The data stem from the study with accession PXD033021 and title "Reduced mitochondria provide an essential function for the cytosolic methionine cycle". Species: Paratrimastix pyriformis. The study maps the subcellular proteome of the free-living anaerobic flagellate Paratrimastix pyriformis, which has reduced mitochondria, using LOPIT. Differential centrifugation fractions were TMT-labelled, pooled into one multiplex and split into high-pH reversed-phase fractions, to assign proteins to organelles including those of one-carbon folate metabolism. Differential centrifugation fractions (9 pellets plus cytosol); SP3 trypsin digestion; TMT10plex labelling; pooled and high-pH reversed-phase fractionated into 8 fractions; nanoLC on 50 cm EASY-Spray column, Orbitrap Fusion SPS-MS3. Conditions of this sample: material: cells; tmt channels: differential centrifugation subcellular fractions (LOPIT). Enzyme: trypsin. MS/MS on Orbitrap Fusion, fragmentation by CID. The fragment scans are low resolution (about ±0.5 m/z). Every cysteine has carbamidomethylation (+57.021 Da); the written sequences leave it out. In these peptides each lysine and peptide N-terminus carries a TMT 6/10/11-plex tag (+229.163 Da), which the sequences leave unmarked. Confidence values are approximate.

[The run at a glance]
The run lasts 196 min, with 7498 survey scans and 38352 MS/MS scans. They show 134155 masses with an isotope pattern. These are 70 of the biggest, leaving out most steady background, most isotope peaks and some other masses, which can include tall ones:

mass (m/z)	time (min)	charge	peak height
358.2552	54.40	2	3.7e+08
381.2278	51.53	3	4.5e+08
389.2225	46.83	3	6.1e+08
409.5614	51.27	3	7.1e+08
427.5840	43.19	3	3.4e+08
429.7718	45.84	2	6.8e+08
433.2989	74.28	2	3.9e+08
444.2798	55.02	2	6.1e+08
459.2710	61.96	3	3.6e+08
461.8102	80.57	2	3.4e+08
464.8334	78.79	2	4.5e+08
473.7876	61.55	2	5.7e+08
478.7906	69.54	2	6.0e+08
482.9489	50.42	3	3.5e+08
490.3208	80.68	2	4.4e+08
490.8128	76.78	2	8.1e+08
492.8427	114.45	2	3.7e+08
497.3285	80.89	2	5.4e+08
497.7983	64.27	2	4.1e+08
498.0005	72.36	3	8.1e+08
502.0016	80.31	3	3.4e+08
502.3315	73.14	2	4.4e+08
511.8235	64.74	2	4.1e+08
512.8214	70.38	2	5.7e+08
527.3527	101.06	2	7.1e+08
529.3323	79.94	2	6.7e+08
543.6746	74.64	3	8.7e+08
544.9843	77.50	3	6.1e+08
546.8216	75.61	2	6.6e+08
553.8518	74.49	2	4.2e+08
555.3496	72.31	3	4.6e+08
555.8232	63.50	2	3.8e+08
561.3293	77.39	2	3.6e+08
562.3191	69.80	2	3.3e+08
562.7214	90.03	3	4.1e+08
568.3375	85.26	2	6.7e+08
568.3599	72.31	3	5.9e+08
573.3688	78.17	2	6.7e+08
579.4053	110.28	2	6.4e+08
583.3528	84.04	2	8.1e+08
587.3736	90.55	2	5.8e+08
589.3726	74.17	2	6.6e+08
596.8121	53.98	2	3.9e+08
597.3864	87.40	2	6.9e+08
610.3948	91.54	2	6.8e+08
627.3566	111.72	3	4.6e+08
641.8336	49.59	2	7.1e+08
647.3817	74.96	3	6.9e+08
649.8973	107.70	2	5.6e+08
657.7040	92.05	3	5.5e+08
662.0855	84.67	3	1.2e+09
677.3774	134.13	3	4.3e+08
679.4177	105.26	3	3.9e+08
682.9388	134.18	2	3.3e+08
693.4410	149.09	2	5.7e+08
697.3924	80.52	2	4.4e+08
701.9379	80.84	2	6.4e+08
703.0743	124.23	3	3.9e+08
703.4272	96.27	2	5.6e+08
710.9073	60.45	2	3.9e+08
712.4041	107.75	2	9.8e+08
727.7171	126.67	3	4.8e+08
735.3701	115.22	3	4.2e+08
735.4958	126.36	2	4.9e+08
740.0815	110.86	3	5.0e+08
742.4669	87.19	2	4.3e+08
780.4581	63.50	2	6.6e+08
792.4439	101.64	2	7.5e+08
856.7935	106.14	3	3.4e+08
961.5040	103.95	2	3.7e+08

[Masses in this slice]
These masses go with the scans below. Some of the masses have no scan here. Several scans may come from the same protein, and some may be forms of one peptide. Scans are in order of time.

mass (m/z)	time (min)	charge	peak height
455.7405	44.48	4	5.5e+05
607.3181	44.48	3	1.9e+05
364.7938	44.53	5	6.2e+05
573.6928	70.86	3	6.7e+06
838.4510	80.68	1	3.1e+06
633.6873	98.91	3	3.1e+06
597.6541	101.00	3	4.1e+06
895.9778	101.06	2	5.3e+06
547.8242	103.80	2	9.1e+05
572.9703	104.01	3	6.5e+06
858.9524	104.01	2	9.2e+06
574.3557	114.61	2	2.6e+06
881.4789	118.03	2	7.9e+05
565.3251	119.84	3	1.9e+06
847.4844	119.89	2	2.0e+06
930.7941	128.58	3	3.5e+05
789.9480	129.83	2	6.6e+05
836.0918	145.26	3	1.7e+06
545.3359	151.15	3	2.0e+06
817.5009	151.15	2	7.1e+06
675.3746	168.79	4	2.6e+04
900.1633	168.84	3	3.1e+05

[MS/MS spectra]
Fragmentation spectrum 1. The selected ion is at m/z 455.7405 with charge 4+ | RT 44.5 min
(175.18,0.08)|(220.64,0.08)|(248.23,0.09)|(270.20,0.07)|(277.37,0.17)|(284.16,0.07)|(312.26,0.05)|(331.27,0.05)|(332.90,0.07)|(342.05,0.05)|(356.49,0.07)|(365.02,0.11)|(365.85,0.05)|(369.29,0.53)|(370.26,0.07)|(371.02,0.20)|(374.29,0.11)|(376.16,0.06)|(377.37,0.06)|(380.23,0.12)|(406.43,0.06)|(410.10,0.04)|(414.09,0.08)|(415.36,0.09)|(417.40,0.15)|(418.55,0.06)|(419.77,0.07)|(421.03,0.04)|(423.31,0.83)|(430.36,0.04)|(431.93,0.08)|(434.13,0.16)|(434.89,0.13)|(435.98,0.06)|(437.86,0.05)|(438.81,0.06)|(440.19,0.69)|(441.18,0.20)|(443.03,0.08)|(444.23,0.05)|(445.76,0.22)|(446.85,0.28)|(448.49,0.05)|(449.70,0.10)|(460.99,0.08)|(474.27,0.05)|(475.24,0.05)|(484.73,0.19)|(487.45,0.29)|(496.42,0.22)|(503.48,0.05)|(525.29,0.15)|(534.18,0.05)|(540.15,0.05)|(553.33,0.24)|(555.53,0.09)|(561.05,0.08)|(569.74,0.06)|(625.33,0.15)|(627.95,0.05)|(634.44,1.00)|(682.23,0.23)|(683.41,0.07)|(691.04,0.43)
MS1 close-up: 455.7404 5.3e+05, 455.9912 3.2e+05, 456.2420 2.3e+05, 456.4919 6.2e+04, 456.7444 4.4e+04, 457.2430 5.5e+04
Annotated peaks:
175.18  y1
312.26  y2
369.29  y3
440.19  y4
220.64  y4++
553.33  y5
682.23  y6
415.36  y7++
430.36  b2
445.76  b6++
496.42  b7++
634.44  b9++
423.31  b9+++
691.04  b10++
484.73  b11+++
487.45  b7-H2O++
625.33  b9-H2O++
277.37  y5++ or y7+++
370.26  y3 isotope
441.18  y4 isotope
683.41  y6 isotope
What it could be:
  VTHGEHTFELAGHR (firm, 99%)
Source protein: rRNA metabolism protein (PAPYR_4666, A0ABQ8UPC4)

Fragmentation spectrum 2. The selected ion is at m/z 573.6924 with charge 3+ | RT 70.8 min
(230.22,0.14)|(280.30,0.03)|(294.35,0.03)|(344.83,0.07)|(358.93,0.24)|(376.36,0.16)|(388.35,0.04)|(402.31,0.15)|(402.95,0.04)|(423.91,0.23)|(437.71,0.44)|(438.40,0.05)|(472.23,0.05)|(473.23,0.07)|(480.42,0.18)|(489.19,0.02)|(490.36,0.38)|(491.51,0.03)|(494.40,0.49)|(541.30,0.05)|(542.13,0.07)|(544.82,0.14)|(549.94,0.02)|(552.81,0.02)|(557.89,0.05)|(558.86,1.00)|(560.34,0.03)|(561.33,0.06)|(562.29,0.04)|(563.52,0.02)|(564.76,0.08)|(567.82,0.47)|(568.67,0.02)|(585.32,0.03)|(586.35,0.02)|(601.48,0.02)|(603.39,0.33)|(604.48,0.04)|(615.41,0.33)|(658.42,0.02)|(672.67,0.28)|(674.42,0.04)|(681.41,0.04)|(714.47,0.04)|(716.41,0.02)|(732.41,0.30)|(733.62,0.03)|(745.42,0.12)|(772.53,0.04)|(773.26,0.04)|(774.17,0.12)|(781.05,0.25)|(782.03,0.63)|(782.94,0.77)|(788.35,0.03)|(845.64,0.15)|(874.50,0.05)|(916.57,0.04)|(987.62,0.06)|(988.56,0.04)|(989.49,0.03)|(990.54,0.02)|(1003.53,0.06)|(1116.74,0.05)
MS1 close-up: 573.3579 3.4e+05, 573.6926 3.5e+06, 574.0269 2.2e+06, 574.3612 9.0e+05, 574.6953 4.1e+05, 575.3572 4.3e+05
Annotated peaks:
376.36  y1
490.36  y2
603.39  y3
732.41  y4
845.64  y5
916.57  y6
1003.53  y7
716.41  b2
358.93  b2++
402.31  b3++
874.50  b4
437.71  b4++
987.62  b5
494.40  b5++
1116.74  b6
558.86  b6++
615.41  b7++
672.67  b8++
567.82  precursor-H2O+++
491.51  y2 isotope
604.48  y3 isotope
988.56  b5 isotope
What it could be:
  KESAIELNK (firm, 99%)
Source protein: U6 snRNA-associated Sm protein LSm7 (PAPYR_1993, A0ABQ8UQI8)

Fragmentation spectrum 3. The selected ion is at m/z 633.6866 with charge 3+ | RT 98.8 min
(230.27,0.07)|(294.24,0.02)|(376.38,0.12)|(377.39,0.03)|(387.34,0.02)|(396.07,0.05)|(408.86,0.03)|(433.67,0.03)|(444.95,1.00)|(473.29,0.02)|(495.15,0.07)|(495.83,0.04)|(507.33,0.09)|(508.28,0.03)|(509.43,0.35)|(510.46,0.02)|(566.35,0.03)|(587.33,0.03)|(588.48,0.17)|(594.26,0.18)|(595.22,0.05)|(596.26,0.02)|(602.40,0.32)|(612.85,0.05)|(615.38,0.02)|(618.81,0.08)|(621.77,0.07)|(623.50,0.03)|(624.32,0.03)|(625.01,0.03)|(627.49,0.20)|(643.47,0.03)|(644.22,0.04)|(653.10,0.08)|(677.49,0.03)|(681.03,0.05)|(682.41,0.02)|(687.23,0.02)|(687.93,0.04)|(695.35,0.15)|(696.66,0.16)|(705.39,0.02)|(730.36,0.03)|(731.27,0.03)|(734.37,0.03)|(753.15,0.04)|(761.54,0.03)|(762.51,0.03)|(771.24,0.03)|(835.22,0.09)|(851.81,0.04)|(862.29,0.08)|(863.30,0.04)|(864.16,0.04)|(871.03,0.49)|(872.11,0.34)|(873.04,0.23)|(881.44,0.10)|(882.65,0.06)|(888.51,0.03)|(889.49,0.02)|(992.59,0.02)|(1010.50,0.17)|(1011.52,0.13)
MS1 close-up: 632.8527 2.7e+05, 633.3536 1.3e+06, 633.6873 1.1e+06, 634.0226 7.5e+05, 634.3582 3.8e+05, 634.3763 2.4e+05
Annotated peaks: none made
What it could be: no reliable match

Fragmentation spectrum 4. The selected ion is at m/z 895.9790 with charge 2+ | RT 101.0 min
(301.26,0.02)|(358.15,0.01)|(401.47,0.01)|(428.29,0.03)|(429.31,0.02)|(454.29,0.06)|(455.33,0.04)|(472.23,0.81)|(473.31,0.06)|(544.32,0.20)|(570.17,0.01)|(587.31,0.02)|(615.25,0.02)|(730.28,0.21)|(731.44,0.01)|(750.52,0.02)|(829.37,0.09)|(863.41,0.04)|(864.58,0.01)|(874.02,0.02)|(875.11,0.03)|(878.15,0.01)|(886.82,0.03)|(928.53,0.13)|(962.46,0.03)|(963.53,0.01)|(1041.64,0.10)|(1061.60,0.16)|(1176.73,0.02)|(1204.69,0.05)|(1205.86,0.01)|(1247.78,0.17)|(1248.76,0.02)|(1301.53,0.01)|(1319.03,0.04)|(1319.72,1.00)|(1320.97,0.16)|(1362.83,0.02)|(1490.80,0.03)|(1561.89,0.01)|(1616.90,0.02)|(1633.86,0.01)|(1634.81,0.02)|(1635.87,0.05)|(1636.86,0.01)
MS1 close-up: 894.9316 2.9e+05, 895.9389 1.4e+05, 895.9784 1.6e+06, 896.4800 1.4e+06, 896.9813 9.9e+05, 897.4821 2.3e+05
Annotated peaks:
472.23  y4
750.52  y6
863.41  y7
962.46  y8
1061.60  y9
1247.78  y11
1362.83  y12
1490.80  y14
301.26  b1
544.32  b4
730.28  b6
829.37  b7
928.53  b8
1041.64  b9
1204.69  b10
1319.72  b11
1616.90  b14
454.29  y4-H2O
886.82  precursor-H2O++
473.31  y4 isotope
731.44  b6 isotope
864.58  y7 isotope
963.53  y8 isotope
1205.86  b10 isotope
1248.76  y11 isotope
What it could be:
  AGADADVVIYDPTVR (firm, 99%)
Source protein: dihydropyrimidinase (PAPYR_8362, A0ABQ8UDF3)

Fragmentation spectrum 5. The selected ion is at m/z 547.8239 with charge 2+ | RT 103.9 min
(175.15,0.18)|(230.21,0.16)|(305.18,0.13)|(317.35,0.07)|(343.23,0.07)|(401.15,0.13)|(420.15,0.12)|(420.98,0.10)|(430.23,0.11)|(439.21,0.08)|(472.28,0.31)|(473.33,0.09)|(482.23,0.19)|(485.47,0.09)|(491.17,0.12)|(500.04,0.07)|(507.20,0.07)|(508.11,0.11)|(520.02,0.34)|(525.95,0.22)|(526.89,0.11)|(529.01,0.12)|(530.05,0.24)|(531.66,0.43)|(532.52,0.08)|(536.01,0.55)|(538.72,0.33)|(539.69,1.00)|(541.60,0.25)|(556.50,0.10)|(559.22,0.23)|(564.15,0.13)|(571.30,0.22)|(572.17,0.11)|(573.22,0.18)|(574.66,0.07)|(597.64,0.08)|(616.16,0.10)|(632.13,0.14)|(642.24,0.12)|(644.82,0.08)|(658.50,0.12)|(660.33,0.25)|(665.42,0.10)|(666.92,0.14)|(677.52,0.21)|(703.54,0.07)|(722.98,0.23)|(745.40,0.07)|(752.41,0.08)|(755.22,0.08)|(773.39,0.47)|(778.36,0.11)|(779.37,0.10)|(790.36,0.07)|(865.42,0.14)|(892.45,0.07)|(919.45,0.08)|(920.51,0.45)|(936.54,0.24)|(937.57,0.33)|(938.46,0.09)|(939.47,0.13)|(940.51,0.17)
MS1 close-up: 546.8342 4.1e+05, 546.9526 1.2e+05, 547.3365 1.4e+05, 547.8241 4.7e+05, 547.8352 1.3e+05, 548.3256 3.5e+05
Annotated peaks:
175.15  y1
665.42  y5
778.36  y6
317.35  b1
430.23  b2
559.22  b3
660.33  b4
773.39  b5
920.51  b6
642.24  b4-H2O
745.40  a5
892.45  a6
538.72  precursor-H2O++
539.69  precursor-NH3++
What it could be:
  SLETLFR (good, 90%)
  ISETLFR (speculative, 5%)
More than one peptide fits the precursor and some of the fragments.
Source protein: Sec20 C-terminal domain-containing protein (PAPYR_2138, A0ABQ8UQW5)

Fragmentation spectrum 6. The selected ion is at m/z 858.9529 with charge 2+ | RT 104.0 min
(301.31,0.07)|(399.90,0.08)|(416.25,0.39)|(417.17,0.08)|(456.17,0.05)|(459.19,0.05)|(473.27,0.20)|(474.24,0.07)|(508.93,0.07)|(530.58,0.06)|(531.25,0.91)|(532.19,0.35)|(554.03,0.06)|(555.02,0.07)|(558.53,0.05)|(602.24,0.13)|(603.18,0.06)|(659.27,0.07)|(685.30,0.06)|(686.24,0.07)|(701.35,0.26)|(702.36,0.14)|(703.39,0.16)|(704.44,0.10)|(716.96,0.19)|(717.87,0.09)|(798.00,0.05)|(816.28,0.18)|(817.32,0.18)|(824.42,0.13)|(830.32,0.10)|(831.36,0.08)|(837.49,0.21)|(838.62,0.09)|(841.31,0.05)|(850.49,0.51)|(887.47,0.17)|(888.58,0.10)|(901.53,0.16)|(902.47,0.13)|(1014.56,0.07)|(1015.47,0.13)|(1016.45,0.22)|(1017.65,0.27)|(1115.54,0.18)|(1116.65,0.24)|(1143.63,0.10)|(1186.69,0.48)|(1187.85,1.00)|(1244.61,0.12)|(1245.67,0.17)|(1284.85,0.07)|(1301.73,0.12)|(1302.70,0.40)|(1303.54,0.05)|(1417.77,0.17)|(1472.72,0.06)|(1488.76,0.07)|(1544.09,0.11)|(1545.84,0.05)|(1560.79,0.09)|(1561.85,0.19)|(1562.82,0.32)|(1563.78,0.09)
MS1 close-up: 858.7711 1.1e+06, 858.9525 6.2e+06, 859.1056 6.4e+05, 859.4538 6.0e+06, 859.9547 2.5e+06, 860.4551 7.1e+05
Annotated peaks:
473.27  y4
701.35  y6
830.32  y7
901.53  y8
1014.56  y9
558.53  y10++
1186.69  y11
1301.73  y12
301.31  b1
416.25  b2
531.25  b3
703.39  b5
816.28  b6
887.47  b7
1016.45  b8
1244.61  b10
456.17  y4-NH3
685.30  b5-H2O
602.24  b4 or y5
1115.54  b9 or y10
417.17  b2 isotope
474.24  y4 isotope
532.19  b3 isotope
702.36  y6 isotope
888.58  b7 isotope
What it could be:
  ADDATLAEVEQVAR (firm, 99%)
Source protein: dihydropyrimidinase (PAPYR_8362, A0ABQ8UDF3)

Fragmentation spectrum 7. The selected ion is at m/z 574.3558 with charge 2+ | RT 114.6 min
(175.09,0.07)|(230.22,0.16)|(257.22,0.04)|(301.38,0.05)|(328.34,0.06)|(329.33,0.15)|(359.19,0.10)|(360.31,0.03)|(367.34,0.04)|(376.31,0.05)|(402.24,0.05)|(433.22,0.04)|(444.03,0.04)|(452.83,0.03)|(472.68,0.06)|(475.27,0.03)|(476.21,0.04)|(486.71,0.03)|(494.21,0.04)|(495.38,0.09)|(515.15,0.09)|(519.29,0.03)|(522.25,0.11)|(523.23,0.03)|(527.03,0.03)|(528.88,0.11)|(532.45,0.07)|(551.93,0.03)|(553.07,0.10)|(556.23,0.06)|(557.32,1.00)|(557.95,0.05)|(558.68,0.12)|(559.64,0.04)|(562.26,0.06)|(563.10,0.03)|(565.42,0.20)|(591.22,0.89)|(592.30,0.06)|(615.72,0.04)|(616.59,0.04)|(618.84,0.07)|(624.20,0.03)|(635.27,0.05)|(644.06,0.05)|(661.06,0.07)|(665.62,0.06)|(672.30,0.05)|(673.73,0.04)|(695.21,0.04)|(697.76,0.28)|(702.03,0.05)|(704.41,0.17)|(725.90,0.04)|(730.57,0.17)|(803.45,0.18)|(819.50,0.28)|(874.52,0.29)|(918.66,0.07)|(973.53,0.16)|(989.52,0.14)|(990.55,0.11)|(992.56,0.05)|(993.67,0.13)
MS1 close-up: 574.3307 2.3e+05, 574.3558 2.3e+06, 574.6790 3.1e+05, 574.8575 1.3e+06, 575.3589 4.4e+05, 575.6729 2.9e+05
Annotated peaks:
175.09  y1
557.32  y5
672.30  y6
819.50  y7
329.33  b1
476.21  b2
591.22  b3
704.41  b4
803.45  b5
874.52  b6
973.53  b7
257.22  y2-NH3
565.42  precursor-H2O++
592.30  b3 isotope
What it could be:
  VFDIVAVR (firm, 99%)
Source protein: Uncharacterized protein (PAPYR_909, A0ABQ8UX13)

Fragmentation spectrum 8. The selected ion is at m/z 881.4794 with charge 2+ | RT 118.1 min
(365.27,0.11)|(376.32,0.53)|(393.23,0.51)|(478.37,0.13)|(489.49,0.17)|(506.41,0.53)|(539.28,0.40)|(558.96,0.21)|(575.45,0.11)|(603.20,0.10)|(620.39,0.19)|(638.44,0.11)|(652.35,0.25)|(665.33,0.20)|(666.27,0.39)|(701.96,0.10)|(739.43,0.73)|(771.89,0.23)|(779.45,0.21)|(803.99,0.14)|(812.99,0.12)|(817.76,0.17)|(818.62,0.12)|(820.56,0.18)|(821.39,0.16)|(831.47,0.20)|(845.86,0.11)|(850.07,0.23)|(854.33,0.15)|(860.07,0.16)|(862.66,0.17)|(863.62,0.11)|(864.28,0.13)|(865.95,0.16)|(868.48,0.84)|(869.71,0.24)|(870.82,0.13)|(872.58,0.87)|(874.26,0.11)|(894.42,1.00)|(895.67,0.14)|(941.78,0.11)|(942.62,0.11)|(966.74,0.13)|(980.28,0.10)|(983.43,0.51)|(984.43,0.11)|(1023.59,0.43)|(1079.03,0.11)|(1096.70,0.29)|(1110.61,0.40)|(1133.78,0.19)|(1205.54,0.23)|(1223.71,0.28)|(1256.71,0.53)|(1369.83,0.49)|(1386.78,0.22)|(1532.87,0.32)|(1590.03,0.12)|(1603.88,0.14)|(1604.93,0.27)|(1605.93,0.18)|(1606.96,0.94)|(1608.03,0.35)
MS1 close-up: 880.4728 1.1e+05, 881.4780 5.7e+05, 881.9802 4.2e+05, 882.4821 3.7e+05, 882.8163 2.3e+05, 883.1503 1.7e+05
Annotated peaks:
376.32  y1
539.28  y2
652.35  y3
739.43  y4
868.48  y5
983.43  y6
1096.70  y7
1256.71  y8
1369.83  y9
393.23  b1
506.41  b2
666.27  b3
779.45  b4
894.42  b5
1023.59  b6
1110.61  b7
1223.71  b8
1386.78  b9
1205.54  b8-H2O
365.27  a1
478.37  a2
638.44  a3
872.58  precursor-H2O++
984.43  y6 isotope
What it could be:
  YLCIDESLYK (firm, 99%)
Source protein: dihydropyrimidinase (PAPYR_8362, A0ABQ8UDF3)

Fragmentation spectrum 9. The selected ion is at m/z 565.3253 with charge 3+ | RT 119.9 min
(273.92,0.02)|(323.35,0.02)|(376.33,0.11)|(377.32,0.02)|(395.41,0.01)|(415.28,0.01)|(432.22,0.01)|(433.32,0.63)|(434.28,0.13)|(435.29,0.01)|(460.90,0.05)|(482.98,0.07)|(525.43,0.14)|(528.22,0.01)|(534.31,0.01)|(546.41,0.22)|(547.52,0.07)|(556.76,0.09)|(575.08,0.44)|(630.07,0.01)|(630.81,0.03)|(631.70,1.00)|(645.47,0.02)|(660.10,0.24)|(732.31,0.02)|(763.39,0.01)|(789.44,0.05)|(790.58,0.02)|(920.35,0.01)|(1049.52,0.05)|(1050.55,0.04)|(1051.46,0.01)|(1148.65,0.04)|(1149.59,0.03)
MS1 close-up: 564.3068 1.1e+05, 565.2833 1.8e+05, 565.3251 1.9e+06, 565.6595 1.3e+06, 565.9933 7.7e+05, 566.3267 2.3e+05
Annotated peaks:
376.33  y1
433.32  y2
546.41  y3
273.92  y3++
645.47  y4
789.44  b5
460.90  b6++
1049.52  b7
525.43  b7++
1148.65  b8
575.08  b8++
631.70  b9++
660.10  b10++
377.32  y1 isotope
434.28  y2 isotope
547.52  y3 isotope
790.58  b5 isotope
1050.55  b7 isotope
1149.59  b8 isotope
What it could be:
  LPYEGMEVIGK (firm, 99%)
Source protein: dihydropyrimidinase (PAPYR_8362, A0ABQ8UDF3)

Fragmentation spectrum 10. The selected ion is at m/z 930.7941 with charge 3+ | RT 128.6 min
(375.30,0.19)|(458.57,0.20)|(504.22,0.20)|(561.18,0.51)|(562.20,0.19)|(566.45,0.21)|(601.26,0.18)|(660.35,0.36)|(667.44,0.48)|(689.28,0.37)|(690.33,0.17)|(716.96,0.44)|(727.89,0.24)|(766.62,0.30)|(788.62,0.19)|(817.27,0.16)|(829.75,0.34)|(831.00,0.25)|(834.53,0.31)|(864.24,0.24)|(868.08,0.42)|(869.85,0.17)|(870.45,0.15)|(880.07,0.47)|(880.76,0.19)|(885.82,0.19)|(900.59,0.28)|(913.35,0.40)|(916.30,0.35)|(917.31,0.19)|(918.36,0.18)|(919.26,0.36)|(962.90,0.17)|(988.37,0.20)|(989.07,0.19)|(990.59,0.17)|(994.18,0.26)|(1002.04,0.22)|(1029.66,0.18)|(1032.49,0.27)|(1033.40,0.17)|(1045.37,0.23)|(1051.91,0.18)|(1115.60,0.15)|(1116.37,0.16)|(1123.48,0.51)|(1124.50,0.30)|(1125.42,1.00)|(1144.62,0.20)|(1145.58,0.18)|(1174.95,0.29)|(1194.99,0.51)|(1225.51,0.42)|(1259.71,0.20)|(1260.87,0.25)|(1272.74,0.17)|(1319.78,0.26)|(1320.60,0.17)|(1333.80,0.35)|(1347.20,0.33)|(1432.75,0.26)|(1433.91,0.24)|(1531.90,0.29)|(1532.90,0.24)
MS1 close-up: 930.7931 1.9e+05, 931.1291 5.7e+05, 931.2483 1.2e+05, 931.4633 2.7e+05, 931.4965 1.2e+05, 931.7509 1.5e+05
Annotated peaks:
375.30  y3
504.22  y4
561.18  y5
689.28  y6
788.62  y7
1032.49  y9
1259.71  y11
834.53  y15++
1123.48  b8
1432.75  b11
716.96  b11++
1531.90  b12
766.62  b12++
880.07  b14++
1002.04  b16++
1051.91  b17++
1115.60  b18++
562.20  y5 isotope
690.33  y6 isotope
1033.40  y9 isotope
1124.50  b8 isotope
1433.91  b11 isotope
1532.90  b12 isotope
What it could be:
  NYADADDEPVIVNLDEVQGESLR (firm, 99%)
Source protein: rRNA metabolism protein (PAPYR_4666, A0ABQ8UPC4)

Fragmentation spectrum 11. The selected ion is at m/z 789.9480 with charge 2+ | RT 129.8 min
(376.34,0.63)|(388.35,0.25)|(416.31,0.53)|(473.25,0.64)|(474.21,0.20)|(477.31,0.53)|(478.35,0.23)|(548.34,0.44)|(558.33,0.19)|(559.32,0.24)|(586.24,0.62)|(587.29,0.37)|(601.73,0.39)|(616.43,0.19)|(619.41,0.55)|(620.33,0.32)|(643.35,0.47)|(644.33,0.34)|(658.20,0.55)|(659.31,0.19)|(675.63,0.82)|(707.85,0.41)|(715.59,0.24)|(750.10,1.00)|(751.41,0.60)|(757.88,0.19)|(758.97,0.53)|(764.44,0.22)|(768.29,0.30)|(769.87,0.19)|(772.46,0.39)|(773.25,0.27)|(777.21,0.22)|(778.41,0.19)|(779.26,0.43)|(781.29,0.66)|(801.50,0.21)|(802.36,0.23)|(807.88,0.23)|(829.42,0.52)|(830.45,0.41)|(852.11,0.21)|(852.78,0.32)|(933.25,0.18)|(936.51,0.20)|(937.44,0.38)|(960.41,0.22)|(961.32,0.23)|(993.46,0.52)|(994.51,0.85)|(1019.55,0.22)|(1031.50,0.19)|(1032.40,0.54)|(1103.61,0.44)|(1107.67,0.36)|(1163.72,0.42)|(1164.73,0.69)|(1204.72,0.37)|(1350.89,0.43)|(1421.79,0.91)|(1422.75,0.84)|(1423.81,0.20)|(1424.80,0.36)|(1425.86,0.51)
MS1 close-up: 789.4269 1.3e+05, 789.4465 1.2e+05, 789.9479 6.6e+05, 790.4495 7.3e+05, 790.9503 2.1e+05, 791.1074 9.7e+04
Annotated peaks:
376.34  y1
477.31  y2
548.34  y3
619.41  y4
936.51  y6
993.46  y7
1163.72  y9
416.31  b1
473.25  b2
586.24  b3
643.35  b4
829.42  b5
960.41  b6
1031.50  b7
388.35  a1
558.33  a3
781.29  precursor-H2O++
474.21  b2 isotope
478.35  y2 isotope
What it could be:
  WGLGWMAATK (firm, 99%)
Source protein: Sec20 C-terminal domain-containing protein (PAPYR_2138, A0ABQ8UQW5)

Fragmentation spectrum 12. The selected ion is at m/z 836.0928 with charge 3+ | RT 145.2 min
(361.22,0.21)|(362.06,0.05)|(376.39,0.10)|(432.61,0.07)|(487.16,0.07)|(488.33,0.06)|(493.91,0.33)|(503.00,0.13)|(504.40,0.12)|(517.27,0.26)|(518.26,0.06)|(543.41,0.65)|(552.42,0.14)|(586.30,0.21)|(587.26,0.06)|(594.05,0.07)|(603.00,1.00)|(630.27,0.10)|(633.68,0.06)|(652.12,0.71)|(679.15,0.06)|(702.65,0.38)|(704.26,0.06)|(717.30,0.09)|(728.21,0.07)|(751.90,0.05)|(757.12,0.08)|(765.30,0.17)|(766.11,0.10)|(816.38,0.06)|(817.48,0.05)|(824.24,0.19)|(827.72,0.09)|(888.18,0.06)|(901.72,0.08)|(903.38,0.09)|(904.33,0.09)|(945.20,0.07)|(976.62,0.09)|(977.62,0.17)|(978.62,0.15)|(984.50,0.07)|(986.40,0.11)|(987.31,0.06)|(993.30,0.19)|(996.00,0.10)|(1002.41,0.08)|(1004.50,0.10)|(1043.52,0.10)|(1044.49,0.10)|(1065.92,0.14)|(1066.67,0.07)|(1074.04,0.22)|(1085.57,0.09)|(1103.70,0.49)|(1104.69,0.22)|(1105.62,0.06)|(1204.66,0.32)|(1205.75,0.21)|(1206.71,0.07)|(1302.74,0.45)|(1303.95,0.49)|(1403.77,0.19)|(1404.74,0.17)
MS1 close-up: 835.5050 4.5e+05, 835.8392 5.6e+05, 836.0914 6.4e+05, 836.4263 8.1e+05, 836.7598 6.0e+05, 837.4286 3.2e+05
Annotated peaks:
361.22  y2
517.27  y4
630.27  y5
816.38  y6
1302.74  y12
652.12  y12++
1403.77  y13
702.65  y13++
487.16  b3
586.30  b4
717.30  b5
1103.70  b9
552.42  b9++
1204.66  b10
1085.57  b9-H2O
976.62  a8
503.00  y8++ or b8++
603.00  b10++ or y11++
903.38  b7 or y7
1004.50  y8 or b8
362.06  y2 isotope
518.26  y4 isotope
587.26  b4 isotope
1104.69  b9 isotope
1404.74  y13 isotope
What it could be:
  DAAVMDATVTPGGSTSWLGVWR (firm, 99%)
Source protein: Signal peptide peptidase family protein (PAPYR_3589, A0ABQ8UTZ7)

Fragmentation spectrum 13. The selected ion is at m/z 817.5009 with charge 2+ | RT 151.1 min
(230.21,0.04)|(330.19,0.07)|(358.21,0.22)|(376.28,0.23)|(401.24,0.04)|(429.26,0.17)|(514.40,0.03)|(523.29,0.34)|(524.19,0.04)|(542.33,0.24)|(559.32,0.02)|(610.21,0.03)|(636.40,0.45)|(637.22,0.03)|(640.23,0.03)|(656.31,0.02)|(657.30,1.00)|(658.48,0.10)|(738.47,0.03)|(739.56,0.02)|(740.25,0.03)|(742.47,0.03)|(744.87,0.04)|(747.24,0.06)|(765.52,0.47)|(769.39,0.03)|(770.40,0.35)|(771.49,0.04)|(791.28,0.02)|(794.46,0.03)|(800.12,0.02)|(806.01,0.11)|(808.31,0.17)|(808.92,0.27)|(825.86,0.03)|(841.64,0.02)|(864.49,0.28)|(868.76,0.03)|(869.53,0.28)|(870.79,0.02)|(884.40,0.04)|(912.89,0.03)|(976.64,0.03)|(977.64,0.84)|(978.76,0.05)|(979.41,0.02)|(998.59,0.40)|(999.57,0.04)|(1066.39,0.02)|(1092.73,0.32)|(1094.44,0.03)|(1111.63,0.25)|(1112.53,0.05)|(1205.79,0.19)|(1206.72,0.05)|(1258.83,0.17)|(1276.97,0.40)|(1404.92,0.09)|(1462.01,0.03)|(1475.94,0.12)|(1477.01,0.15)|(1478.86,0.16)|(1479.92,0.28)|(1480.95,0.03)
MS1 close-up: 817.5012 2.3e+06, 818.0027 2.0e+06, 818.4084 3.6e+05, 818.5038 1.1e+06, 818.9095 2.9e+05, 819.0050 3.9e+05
Annotated peaks:
376.28  y1
523.29  y2
636.40  y3
765.52  y4
864.49  y5
977.64  y6
1092.73  y7
1205.79  y8
1276.97  y9
358.21  b1
429.26  b2
542.33  b3
657.30  b4
770.40  b5
869.53  b6
998.59  b7
1111.63  b8
640.23  b4-NH3
330.19  a1
401.24  a2
514.40  a3
742.47  a5
1258.83  b9 or y9-H2O
808.31  precursor-H2O++
524.19  y2 isotope
637.22  y3 isotope
658.48  b4 isotope
771.49  b5 isotope
978.76  y6 isotope
999.57  b7 isotope
1112.53  b8 isotope
1206.72  y8 isotope
What it could be:
  QALDLVELFK (firm, 99%)
Source protein: rRNA metabolism protein (PAPYR_4666, A0ABQ8UPC4)

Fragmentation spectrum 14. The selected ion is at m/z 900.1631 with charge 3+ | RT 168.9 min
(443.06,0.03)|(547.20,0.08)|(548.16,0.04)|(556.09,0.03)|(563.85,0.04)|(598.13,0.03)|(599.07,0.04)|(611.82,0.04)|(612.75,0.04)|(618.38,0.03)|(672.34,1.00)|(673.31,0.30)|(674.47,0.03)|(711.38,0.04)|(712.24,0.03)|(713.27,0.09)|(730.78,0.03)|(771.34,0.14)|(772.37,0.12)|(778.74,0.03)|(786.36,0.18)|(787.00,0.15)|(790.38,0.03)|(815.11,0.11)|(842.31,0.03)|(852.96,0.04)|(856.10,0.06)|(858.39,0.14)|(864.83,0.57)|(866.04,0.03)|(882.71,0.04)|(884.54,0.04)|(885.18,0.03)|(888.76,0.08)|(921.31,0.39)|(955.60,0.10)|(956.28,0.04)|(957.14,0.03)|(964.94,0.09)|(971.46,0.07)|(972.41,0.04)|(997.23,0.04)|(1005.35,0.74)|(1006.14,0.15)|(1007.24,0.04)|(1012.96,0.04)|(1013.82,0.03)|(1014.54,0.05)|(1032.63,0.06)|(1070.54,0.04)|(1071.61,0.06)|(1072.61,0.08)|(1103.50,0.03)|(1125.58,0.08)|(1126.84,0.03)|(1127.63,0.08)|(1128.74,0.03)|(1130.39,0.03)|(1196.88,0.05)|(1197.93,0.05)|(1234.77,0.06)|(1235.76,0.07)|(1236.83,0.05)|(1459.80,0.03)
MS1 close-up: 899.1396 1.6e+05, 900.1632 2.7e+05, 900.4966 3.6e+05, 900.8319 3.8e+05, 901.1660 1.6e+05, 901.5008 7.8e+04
Annotated peaks:
771.34  y7
858.39  y8
971.46  y9
1070.54  y10
1127.63  y11
884.54  b7
1125.58  b9
713.27  b12++
786.36  b13++
815.11  b14++
864.83  b15++
921.31  b16++
672.34  b5 or y6
955.60  b17-H2O++ or y18-H2O++
964.94  y18++ or b17++
972.41  y9 isotope
1128.74  y11 isotope
What it could be:
  AVSNAVLQLANNFGVLSVPEDVGR (good, 90%)
Source protein: Myb-like domain-containing protein (PAPYR_1903, A0ABQ8UVJ3)

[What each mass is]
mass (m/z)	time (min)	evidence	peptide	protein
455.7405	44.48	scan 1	VTHGEHTFELAGHR	rRNA metabolism protein (A0ABQ8UPC4)
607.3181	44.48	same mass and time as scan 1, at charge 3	VTHGEHTFELAGHR	rRNA metabolism protein (A0ABQ8UPC4)
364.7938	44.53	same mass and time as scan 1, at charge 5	VTHGEHTFELAGHR	rRNA metabolism protein (A0ABQ8UPC4)
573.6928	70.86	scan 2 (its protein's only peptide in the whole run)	KESAIELNK	U6 snRNA-associated Sm protein LSm7 (A0ABQ8UQI8) (rests on one peptide)
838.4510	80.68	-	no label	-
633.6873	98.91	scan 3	no label	-
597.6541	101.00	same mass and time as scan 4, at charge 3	AGADADVVIYDPTVR	dihydropyrimidinase (A0ABQ8UDF3)
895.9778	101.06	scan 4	AGADADVVIYDPTVR	dihydropyrimidinase (A0ABQ8UDF3)
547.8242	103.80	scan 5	SLETLFR	Sec20 C-terminal domain-containing protein (A0ABQ8UQW5)
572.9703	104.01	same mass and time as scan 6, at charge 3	ADDATLAEVEQVAR	dihydropyrimidinase (A0ABQ8UDF3)
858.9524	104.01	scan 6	ADDATLAEVEQVAR	dihydropyrimidinase (A0ABQ8UDF3)
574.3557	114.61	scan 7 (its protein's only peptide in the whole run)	VFDIVAVR	Uncharacterized protein (A0ABQ8UX13) (rests on one peptide)
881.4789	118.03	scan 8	YLCIDESLYK	dihydropyrimidinase (A0ABQ8UDF3)
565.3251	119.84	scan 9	LPYEGMEVIGK	dihydropyrimidinase (A0ABQ8UDF3)
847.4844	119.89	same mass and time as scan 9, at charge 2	LPYEGMEVIGK	dihydropyrimidinase (A0ABQ8UDF3)
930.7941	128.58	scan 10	NYADADDEPVIVNLDEVQGESLR	rRNA metabolism protein (A0ABQ8UPC4)
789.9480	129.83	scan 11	WGLGWMAATK	Sec20 C-terminal domain-containing protein (A0ABQ8UQW5)
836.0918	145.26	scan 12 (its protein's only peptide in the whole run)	DAAVMDATVTPGGSTSWLGVWR	Signal peptide peptidase family protein (A0ABQ8UTZ7) (rests on one peptide)
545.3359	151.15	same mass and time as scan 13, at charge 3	QALDLVELFK	rRNA metabolism protein (A0ABQ8UPC4)
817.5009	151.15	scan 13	QALDLVELFK	rRNA metabolism protein (A0ABQ8UPC4)
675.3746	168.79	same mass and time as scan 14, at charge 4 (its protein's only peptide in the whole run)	AVSNAVLQLANNFGVLSVPEDVGR	Myb-like domain-containing protein (A0ABQ8UVJ3) (rests on one peptide)
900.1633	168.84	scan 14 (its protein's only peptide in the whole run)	AVSNAVLQLANNFGVLSVPEDVGR	Myb-like domain-containing protein (A0ABQ8UVJ3) (rests on one peptide)

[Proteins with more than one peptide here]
- Scans 1, 10 and 13: 3 peptides of rRNA metabolism protein (PAPYR_4666, A0ABQ8UPC4). These scans cover residues 180-189, 254-267 and 981-1003 of its 1019 residues.
- Scans 4, 6, 8 and 9: 4 peptides of dihydropyrimidinase (PAPYR_8362, A0ABQ8UDF3). These scans cover residues 132-145, 283-292, 520-534 and 549-559 of its 593 residues.
- Scans 5 and 11: 2 peptides of Sec20 C-terminal domain-containing protein (PAPYR_2138, A0ABQ8UQW5). These scans cover residues 92-98 and 251-260 of its 357 residues.